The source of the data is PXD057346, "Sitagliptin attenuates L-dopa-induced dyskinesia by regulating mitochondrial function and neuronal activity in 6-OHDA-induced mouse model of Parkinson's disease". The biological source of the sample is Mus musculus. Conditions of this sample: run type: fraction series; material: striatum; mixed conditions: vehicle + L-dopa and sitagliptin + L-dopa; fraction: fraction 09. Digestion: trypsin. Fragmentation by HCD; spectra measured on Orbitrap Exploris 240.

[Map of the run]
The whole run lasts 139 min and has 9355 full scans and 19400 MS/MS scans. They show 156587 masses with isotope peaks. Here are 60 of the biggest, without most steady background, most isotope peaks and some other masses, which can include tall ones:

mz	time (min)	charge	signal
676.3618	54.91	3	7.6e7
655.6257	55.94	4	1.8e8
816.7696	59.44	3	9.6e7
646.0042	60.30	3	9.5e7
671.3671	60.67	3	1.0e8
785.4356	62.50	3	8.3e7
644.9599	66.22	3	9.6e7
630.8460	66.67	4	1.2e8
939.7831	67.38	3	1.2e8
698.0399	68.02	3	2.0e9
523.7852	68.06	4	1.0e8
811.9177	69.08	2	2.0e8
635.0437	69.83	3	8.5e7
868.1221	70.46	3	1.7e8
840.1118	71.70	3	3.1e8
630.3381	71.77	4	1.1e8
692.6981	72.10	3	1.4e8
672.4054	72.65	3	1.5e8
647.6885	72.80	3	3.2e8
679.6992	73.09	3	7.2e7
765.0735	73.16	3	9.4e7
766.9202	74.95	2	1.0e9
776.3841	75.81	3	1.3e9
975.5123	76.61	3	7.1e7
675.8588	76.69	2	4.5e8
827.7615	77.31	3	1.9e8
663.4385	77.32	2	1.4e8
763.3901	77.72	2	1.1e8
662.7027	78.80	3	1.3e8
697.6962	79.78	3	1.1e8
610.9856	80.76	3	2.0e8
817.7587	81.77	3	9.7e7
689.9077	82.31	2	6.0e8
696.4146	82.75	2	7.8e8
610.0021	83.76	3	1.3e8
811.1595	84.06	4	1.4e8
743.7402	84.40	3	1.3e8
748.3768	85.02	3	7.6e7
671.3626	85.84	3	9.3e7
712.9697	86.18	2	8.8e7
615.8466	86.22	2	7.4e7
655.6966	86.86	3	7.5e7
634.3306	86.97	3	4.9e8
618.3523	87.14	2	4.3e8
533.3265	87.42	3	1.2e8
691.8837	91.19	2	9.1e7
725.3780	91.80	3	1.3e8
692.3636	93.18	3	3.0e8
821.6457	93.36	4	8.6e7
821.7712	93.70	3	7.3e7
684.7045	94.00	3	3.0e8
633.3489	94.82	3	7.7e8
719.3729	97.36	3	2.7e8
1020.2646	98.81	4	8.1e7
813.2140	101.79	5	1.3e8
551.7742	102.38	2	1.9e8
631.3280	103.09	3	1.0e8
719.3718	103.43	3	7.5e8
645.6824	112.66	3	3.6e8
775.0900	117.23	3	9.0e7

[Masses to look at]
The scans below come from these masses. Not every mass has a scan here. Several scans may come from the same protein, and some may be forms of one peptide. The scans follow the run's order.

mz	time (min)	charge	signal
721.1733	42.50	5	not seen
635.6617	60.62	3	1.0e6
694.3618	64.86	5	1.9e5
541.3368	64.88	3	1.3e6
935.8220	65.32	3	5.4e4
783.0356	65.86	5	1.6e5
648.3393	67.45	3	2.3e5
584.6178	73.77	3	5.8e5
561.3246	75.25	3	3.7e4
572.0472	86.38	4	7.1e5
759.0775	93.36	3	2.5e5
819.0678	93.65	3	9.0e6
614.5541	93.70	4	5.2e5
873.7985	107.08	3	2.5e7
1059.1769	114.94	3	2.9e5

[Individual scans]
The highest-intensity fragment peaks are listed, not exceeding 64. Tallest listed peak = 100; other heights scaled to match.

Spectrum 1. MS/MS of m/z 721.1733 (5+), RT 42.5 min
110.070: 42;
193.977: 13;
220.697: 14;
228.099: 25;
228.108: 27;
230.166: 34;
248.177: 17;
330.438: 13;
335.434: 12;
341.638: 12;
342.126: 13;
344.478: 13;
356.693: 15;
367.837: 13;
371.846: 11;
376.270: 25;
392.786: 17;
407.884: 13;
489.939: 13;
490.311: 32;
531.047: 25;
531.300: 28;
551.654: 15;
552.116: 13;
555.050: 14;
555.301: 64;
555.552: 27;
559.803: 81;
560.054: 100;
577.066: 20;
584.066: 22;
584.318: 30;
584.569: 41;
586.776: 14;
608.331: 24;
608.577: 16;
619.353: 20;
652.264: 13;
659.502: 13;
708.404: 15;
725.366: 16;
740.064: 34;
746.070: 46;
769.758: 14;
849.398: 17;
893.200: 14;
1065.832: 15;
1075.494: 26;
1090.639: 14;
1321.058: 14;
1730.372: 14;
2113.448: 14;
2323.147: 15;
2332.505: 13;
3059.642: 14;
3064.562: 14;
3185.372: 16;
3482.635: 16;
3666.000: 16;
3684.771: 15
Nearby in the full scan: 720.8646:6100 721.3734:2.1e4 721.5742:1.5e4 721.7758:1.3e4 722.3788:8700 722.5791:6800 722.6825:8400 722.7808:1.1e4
Sequence: [TMT6plex]-K[TMT6plex]VIQWC[Carbamidomethyl]THHK[TMT6plex]DDPPPPEDDENK[TMT6plex]
Match probability: 90%
From: S-phase kinase-associated protein 1 (Skp1, Q9WTX5)
Annotation: 110.070: imm. H | 230.166: tag ion | 376.270: y(1) | 490.311: y(2) | 586.776: y(8)++ | 619.353: y(3) | 746.070: b(12)+++ | 849.398: y(5) | 1075.494: y(7)

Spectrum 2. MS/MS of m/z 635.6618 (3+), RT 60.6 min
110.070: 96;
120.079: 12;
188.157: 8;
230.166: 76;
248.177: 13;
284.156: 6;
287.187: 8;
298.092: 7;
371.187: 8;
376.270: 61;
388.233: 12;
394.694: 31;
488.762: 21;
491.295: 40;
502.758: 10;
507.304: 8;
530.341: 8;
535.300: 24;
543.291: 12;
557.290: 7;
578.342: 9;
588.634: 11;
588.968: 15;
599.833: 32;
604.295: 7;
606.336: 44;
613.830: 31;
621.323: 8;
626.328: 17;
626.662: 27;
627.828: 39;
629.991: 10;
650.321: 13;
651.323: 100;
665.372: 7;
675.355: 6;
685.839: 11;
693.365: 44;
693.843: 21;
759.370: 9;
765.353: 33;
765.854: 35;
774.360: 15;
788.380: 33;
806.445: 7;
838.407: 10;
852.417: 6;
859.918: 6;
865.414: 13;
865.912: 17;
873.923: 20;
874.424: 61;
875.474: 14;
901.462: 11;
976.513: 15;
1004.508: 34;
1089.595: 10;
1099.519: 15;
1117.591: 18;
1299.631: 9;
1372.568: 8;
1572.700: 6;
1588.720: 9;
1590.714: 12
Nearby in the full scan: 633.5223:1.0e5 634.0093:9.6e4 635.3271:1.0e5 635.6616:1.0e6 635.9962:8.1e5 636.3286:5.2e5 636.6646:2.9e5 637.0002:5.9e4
Sequence: [TMT6plex]-GTFASLS[Dehydrated]ELHC[Carbamidomethyl]DK[TMT6plex]
Match probability: 80%
Could also be: [TMT6plex]-GTFASLSE[Dehydrated]LHC[Carbamidomethyl]DK[TMT6plex] (confidence 10%)
From: Hemoglobin subunit beta-1 (Hbb-b1, P02088) (or a close relative)
Annotation, taking the likeliest candidate: 110.070: imm. H | 120.079: imm. F | 230.166: tag ion | 287.187: b(1) | 298.092: int HC[Carbamidomethyl] | 376.270: y(1) | 388.233: b(2) | 394.694: y(4)++ | 491.295: y(2) | 507.304: a(3) | 535.300: b(3) | 578.342: a(4) | 606.336: b(4) | 627.828: b(10)++ | 650.321: y(9)++ | 651.323: y(3) | 665.372: a(5) | 675.355: b(5)-H2O | 685.839: y(10)++ | 693.365: b(5) | 759.370: y(11)++ | 765.353: b(12)++ | 765.854: b(12)++ isotope | 788.380: y(4) | 806.445: b(6) | 875.474: b(7) | 901.462: y(5) | 976.513: a(8) | 1004.508: b(8) | 1089.595: a(9) | 1099.519: y(7) | 1117.591: b(9) | 1299.631: y(9)

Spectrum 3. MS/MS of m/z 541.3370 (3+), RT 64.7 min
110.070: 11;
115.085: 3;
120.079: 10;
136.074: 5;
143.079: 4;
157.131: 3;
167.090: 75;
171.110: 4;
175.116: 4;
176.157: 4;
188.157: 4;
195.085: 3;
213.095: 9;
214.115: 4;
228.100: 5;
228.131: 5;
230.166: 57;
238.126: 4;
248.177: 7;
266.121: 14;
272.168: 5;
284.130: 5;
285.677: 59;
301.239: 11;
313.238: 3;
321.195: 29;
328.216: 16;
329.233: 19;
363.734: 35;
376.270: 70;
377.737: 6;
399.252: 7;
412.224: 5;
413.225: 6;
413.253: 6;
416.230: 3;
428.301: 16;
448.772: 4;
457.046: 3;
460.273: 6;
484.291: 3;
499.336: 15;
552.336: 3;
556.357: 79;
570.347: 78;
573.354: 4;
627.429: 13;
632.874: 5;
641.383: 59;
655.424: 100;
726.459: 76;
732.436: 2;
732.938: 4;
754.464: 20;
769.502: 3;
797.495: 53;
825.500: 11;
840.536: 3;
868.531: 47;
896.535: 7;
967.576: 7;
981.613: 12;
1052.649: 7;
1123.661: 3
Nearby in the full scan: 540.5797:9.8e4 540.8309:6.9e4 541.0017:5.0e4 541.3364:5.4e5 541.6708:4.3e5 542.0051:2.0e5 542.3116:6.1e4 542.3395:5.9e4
Sequence: [TMT6plex]-VVAGVAAALAH[Carbamidomethyl]K[TMT6plex]
Match probability: 90%
From: a variant or close relative of Hemoglobin subunit beta-1 (Hbb-b1, P02088)
Annotation: 110.070: imm. H | 115.085: int AA-CO | 143.079: int AA | 171.110: int VA | 214.115: int AAA | 228.131: int VAG | 230.166: tag ion | 238.126: int AH[Carbamidomethyl]-CO | 266.121: int AH[Carbamidomethyl] | 285.677: y(2)++ | 301.239: a(1) | 321.195: y(3)++ | 329.233: b(1) | 376.270: y(1) | 377.737: y(4)++ | 413.253: y(5)++ | 428.301: b(2) | 448.772: y(6)++ | 484.291: y(7)++ | 499.336: b(3) | 552.336: y(2)-H2O | 556.357: b(4) | 570.347: y(2) | 627.429: a(5) | 641.383: y(3) | 655.424: b(5) | 726.459: b(6) | 754.464: y(4) | 769.502: a(7) | 797.495: b(7) | 825.500: y(5) | 840.536: a(8) | 868.531: b(8) | 896.535: y(6) | 967.576: y(7) | 981.613: b(9) | 1052.649: b(10) | 1123.661: y(9)

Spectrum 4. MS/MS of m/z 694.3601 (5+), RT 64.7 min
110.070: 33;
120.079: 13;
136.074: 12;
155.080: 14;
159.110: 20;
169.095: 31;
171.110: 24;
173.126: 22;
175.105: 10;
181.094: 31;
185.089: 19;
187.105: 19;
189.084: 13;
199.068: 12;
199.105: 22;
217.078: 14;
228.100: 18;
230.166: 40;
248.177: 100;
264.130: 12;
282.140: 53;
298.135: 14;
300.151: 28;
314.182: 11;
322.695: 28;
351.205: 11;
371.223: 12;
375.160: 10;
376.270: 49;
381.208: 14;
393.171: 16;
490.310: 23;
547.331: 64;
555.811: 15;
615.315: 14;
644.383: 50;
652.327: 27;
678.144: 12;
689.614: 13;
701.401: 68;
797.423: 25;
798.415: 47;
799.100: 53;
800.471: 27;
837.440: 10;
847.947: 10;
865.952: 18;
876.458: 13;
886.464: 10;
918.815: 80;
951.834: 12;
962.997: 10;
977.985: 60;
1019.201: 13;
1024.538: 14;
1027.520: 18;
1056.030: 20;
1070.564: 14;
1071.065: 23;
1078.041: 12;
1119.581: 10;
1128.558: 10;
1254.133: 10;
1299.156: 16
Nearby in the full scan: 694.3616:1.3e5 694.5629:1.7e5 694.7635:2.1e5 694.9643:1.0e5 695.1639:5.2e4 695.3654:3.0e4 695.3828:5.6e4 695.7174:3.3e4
Sequence: no peptide assigned

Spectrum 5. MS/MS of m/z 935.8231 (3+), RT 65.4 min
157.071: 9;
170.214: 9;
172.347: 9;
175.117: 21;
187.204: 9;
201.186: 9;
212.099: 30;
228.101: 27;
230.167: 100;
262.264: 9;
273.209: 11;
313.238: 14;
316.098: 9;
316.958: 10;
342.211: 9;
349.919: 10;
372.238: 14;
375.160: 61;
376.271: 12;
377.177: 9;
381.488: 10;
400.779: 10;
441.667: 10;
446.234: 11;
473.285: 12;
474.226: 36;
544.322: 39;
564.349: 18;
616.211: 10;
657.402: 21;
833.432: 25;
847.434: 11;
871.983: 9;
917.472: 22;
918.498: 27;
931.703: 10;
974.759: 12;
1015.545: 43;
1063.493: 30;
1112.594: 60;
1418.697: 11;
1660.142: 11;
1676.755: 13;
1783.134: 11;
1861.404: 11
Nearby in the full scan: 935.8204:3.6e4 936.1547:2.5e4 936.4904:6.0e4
Sequence: [TMT6plex]-AATAIMC[Carbamidomethyl]DLC[Carbamidomethyl]K[TMT6plex]PPPQESTK[TMT6plex]
Match probability: 99%
From: E3 ubiquitin-protein ligase Trim36 (Trim36, Q80WG7)
Annotation: 230.167: tag ion | 273.209: a(1) | 372.238: b(2) | 376.271: y(1) | 473.285: b(3) | 544.322: b(4) | 564.349: y(3) | 657.402: b(5) | 847.434: b(11)++ | 871.983: y(11)++ | 918.498: y(6) | 1015.545: y(7) | 1063.493: b(8) | 1112.594: y(8)

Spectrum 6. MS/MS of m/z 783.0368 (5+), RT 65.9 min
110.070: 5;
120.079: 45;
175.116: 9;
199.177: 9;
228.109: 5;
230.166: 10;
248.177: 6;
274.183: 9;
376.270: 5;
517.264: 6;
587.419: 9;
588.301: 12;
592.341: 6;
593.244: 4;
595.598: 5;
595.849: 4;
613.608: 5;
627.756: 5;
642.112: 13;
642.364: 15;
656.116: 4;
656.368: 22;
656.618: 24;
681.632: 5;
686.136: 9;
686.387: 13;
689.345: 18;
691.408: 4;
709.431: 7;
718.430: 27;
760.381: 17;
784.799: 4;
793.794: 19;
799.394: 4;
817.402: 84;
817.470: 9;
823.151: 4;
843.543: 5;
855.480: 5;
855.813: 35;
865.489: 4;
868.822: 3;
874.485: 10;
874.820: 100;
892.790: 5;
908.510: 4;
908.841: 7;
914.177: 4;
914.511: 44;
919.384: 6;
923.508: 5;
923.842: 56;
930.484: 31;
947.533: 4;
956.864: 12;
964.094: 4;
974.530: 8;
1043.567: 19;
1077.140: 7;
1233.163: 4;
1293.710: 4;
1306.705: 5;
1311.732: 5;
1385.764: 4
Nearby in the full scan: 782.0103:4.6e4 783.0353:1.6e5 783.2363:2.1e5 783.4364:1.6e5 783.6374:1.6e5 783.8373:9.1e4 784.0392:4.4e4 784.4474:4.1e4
Sequence: [TMT6plex]-K[TMT6plex]PAESK[TMT6plex]K[TMT6plex]PSGPEPEADGFVLLGATANEVR
Match probability: 99%
From: UMAP1-MVP12 associated (UMA) domain containing 1 (Umad1, E0CX23)
Annotation: 120.079: imm. F | 175.116: y(1) | 230.166: tag ion | 274.183: y(2) | 517.264: y(4) | 587.419: b(1) | 588.301: y(5) | 689.345: y(6) | 718.430: b(12)+++ | 760.381: y(7) | 793.794: b(14)+++ | 799.394: y(8)-H2O | 817.402: y(8) | 817.470: b(15)+++ | 843.543: b(7)++ | 855.813: b(16)+++ | 874.820: b(17)+++ | 923.842: b(18)+++ | 930.484: y(9) | 956.864: b(19)+++ | 964.094: b(10)++ | 1043.567: y(10) | 1077.140: b(12)++ | 1311.732: b(17)++

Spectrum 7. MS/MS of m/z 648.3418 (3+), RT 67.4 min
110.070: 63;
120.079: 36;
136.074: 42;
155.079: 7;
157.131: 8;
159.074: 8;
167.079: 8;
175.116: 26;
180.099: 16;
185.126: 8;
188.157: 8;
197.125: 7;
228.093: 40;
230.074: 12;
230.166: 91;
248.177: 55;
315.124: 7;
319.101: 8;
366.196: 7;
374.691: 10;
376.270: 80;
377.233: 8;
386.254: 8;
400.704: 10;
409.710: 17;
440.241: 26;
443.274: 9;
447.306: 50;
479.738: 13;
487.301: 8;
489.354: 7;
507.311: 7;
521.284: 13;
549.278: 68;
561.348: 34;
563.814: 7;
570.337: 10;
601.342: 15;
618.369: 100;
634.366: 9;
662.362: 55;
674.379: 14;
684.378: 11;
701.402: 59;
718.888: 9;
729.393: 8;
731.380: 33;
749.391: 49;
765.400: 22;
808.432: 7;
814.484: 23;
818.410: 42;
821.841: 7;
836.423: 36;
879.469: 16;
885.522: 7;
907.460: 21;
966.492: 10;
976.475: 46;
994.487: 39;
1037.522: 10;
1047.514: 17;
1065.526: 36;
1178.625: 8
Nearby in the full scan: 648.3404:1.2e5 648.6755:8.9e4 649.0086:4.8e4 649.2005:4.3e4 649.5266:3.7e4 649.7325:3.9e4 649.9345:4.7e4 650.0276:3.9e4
Sequence: [TMT6plex]-FGDLSSASAIM[Oxidation]GNAK[TMT6plex]
Match probability: 99%
From: Hemoglobin subunit beta-1 (Hbb-b1, P02088) (or a close relative)
Annotation: 120.079: imm. F | 157.131: int AI-CO | 159.074: int SA | 185.126: int AI | 230.166: tag ion | 319.101: int M[Oxidation]GN | 374.691: y(5)-NH3++ | 376.270: y(1) | 377.233: b(1) | 447.306: y(2) | 521.284: a(3) | 549.278: b(3) | 561.348: y(3) | 601.342: y(4)-NH3 | 618.369: y(4) | 634.366: a(4) | 662.362: b(4) | 701.402: y(5)-CH4SO | 731.380: b(5)-H2O | 749.391: b(5) | 765.400: y(5) | 808.432: a(6) | 814.484: y(6)-CH4SO | 818.410: b(6)-H2O | 836.423: b(6) | 879.469: a(7) | 885.522: y(7)-CH4SO | 907.460: b(7) | 966.492: a(8) | 976.475: b(8)-H2O | 994.487: b(8) | 1047.514: b(9)-H2O | 1065.526: b(9)

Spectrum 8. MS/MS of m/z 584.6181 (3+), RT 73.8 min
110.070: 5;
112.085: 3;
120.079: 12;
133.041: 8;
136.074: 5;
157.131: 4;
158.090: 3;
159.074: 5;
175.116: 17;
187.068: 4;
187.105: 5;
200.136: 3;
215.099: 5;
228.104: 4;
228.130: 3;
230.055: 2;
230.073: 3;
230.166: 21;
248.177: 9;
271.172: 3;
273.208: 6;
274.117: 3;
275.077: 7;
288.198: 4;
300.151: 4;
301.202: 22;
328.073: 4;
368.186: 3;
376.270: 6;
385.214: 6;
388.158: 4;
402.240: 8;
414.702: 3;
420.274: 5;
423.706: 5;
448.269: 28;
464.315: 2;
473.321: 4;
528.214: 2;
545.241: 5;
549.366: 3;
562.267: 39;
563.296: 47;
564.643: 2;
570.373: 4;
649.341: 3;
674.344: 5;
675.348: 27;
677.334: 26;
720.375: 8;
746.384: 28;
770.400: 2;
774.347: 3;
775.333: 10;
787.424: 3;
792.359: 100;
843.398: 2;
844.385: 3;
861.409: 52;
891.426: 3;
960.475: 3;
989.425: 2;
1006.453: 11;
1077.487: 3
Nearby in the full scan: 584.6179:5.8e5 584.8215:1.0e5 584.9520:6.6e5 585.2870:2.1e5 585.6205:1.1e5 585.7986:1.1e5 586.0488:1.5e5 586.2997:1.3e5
Sequence: [TMT6plex]-AFDNDVDALC[Carbamidomethyl]NLR
Match probability: 99%
From: Propionyl-CoA carboxylase beta chain, mitochondrial (Pccb, Q99MN9)
Annotation: 112.085: imm. R-NH3 | 120.079: imm. F | 133.041: imm. C(cam) | 158.090: y(1)-NH3 | 159.074: int DA-CO | 175.116: y(1) | 187.068: int DA | 187.105: int DV-CO | 200.136: int NL-CO | 215.099: int DV | 228.130: int NL | 230.073: int DN | 230.166: tag ion | 271.172: y(2)-NH3 | 273.208: a(1) | 274.117: int LC[Carbamidomethyl] | 275.077: int C[Carbamidomethyl]N | 288.198: y(2) | 300.151: int DAL | 301.202: b(1) | 385.214: y(3)-NH3 | 388.158: int LC[Carbamidomethyl]N | 402.240: y(3) | 420.274: a(2) | 448.269: b(2) | 545.241: y(4)-NH3 | 562.267: y(4) | 563.296: b(3) | 649.341: a(4) | 675.348: y(5) | 677.334: b(4) | 746.384: y(6) | 774.347: b(5)-H2O | 775.333: b(5)-NH3 | 792.359: b(5) | 843.398: y(7)-H2O | 844.385: y(7)-NH3 | 861.409: y(7) | 891.426: b(6) | 960.475: y(8) | 989.425: b(7)-NH3 | 1006.453: b(7) | 1077.487: b(8)

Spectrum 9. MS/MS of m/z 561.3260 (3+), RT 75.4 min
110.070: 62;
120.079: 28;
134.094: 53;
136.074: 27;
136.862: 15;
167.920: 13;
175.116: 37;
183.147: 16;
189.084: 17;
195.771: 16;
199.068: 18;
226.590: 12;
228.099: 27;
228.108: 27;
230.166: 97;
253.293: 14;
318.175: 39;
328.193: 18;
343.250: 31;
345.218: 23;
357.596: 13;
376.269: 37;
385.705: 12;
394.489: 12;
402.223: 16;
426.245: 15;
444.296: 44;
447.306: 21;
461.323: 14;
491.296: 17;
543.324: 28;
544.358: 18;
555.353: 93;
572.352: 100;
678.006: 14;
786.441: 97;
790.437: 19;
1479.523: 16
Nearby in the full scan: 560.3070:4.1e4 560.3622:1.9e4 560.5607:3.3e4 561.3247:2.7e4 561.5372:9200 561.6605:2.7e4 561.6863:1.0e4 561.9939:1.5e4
Sequence: [TMT6plex]-LTQVDLNNPIAVR
Match probability: 99%
From: N-acetylated-alpha-linked acidic dipeptidase 2 (Naalad2, Q9CZR2)
Annotation: 175.116: y(1) | 230.166: tag ion | 328.193: y(3)-NH3 | 343.250: b(1) | 345.218: y(3) | 444.296: b(2) | 544.358: a(3) | 555.353: y(5) | 572.352: b(3) | 786.441: b(5)

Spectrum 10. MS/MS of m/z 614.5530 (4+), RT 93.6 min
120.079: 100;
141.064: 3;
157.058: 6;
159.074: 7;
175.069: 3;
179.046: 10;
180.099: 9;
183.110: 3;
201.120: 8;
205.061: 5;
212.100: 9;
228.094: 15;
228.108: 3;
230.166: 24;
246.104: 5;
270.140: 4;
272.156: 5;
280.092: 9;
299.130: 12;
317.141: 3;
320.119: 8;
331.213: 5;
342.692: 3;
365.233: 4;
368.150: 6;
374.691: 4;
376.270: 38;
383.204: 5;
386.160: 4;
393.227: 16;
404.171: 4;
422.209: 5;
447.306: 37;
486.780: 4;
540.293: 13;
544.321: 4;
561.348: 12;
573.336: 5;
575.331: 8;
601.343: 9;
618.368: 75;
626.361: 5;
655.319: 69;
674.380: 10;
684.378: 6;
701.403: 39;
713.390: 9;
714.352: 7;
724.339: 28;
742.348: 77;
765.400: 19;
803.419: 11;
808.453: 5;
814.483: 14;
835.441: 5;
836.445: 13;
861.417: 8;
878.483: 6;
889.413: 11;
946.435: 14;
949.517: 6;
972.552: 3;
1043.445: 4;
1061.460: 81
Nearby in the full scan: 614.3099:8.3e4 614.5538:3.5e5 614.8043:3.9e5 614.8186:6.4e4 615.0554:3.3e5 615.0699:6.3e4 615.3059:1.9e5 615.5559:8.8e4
Against scan 7, the neutral mass is about 512.18 Da heavier. Recurring here: scan 7's y(1), y(2), y(3), y(4) and y(5). Shifted by that mass: scan 7's b(1) to 889.413 (b(5) here), b(3) to 1061.460 (b(7) here).
Sequence: [TMT6plex]-YFDSFGDLSSASAIM[Oxidation]GNAK[TMT6plex]
Match probability: 99%
From: Hemoglobin subunit beta-1 (Hbb-b1, P02088) (or a close relative)
Annotation: 120.079: imm. F | 141.064: int SA-H2O | 157.058: int SS-H2O | 159.074: int SA | 175.069: int SS | 183.110: int LS-H2O | 201.120: int LS | 205.061: int M[Oxidation]G | 228.094: int SSA-H2O | 230.166: tag ion | 246.104: int SSA | 272.156: int SAI | 317.141: int SASA | 320.119: int FGD | 365.233: a(1) | 374.691: y(5)-NH3++ | 376.270: y(1) | 383.204: y(5)++ | 393.227: b(1) | 447.306: y(2) | 540.293: b(2) | 544.321: y(3)-NH3 | 561.348: y(3) | 601.343: y(4)-NH3 | 618.368: y(4) | 655.319: b(3) | 701.403: y(5)-CH4SO | 714.352: a(4) | 724.339: b(4)-H2O | 742.348: b(4) | 765.400: y(5) | 814.483: y(6)-CH4SO | 861.417: a(5) | 878.483: y(6) | 889.413: b(5) | 946.435: b(6) | 949.517: y(7) | 972.552: y(8)-CH4SO | 1043.445: b(7)-H2O | 1061.460: b(7)

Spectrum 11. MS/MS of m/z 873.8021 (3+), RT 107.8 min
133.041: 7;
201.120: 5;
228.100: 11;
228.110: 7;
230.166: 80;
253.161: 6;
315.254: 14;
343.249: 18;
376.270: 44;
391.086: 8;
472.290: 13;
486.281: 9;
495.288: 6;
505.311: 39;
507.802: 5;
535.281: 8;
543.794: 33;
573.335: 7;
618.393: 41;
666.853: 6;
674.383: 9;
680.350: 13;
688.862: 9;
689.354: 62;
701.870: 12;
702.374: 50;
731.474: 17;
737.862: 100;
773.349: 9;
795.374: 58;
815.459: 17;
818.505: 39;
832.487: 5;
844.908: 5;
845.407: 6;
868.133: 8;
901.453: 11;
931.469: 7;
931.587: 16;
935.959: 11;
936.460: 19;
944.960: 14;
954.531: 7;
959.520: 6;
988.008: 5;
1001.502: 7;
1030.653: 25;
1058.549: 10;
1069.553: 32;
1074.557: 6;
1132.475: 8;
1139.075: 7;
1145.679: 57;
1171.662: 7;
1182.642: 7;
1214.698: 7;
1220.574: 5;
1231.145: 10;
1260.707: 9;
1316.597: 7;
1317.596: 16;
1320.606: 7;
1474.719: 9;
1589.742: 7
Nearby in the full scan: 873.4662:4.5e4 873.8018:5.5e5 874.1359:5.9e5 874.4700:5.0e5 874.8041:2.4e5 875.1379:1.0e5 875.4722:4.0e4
Sequence: unidentified

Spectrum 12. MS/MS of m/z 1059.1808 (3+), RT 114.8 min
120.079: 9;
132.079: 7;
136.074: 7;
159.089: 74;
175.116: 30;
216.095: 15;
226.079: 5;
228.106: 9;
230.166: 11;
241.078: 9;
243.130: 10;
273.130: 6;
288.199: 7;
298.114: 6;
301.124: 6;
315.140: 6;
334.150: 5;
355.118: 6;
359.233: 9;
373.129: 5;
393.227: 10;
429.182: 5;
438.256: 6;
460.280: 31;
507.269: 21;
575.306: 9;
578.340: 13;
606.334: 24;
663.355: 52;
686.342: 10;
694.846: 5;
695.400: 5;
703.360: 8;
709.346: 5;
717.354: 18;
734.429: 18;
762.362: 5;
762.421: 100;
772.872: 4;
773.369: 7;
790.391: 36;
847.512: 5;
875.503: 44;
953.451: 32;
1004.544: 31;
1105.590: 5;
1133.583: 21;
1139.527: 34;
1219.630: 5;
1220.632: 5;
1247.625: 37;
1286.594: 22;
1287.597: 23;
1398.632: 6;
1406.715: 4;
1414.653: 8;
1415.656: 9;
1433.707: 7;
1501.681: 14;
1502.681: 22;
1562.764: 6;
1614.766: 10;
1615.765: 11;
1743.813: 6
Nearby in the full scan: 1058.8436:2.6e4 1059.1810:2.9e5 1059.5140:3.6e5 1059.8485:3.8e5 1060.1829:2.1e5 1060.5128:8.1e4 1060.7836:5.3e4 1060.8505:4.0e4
Sequence: [TMT6plex]-YNVGVIEENWQLSQFWYSQDTALR
Match probability: 99%
From: EEF1A lysine methyltransferase 1 (Eef1akmt1, Q9CY45)
Annotation: 120.079: imm. F | 136.074: imm. Y | 159.089: imm. W | 175.116: y(1) | 216.095: int SQ | 230.166: tag ion | 243.130: int IE | 273.130: int NW-CO | 288.199: y(2) | 301.124: int NW | 315.140: int WQ | 334.150: int FW | 355.118: int EEN-H2O | 359.233: y(3) | 373.129: int EEN | 393.227: b(1) | 429.182: int NWQ | 460.280: y(4) | 507.269: b(2) | 575.306: y(5) | 578.340: a(3) | 606.334: b(3) | 663.355: b(4) | 686.342: y(6)-NH3 | 703.360: y(6) | 734.429: a(5) | 762.421: b(5) | 773.369: y(7)-NH3 | 790.391: y(7) | 847.512: a(6) | 875.503: b(6) | 953.451: y(8) | 1004.544: b(7) | 1105.590: a(8) | 1133.583: b(8) | 1139.527: y(9) | 1219.630: a(9) | 1220.632: a(9) isotope | 1247.625: b(9) | 1286.594: y(10) | 1287.597: y(10) isotope | 1414.653: y(11) | 1415.656: y(11) isotope | 1433.707: b(10) | 1501.681: y(12) | 1502.681: y(12) isotope | 1614.766: y(13) | 1615.765: y(13) isotope

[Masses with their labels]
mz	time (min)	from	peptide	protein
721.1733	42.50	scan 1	[TMT6plex]-K[TMT6plex]VIQWC[Carbamidomethyl]THHK[TMT6plex]DDPPPPEDDENK[TMT6plex]	Skp1
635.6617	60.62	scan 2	[TMT6plex]-GTFASLS[Dehydrated]ELHC[Carbamidomethyl]DK[TMT6plex] (site uncertain)	Hbb-b1 (or a close relative)
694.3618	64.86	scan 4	unknown	-
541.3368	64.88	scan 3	[TMT6plex]-VVAGVAAALAH[Carbamidomethyl]K[TMT6plex]	a variant or close relative of Hbb-b1
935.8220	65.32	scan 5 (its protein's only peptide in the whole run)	[TMT6plex]-AATAIMC[Carbamidomethyl]DLC[Carbamidomethyl]K[TMT6plex]PPPQESTK[TMT6plex]	Trim36 (rests on one peptide)
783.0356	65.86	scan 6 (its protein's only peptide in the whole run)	[TMT6plex]-K[TMT6plex]PAESK[TMT6plex]K[TMT6plex]PSGPEPEADGFVLLGATANEVR	Umad1 (rests on one peptide)
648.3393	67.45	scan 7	[TMT6plex]-FGDLSSASAIM[Oxidation]GNAK[TMT6plex]	Hbb-b1 (or a close relative)
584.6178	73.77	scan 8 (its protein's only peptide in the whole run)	[TMT6plex]-AFDNDVDALC[Carbamidomethyl]NLR	Pccb (rests on one peptide)
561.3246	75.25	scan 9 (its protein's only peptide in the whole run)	[TMT6plex]-LTQVDLNNPIAVR	Naalad2 (rests on one peptide)
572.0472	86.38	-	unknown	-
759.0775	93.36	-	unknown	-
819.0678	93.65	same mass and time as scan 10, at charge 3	[TMT6plex]-YFDSFGDLSSASAIM[Oxidation]GNAK[TMT6plex]	Hbb-b1 (or a close relative)
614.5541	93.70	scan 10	[TMT6plex]-YFDSFGDLSSASAIM[Oxidation]GNAK[TMT6plex]	Hbb-b1 (or a close relative)
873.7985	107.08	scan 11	unknown	-
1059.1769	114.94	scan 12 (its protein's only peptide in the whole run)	[TMT6plex]-YNVGVIEENWQLSQFWYSQDTALR	Eef1akmt1 (rests on one peptide)

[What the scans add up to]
- Scans 2, 3, 7 and 10: 4 peptides of Hemoglobin subunit beta-1 (Hbb-b1, P02088) or of its close relatives.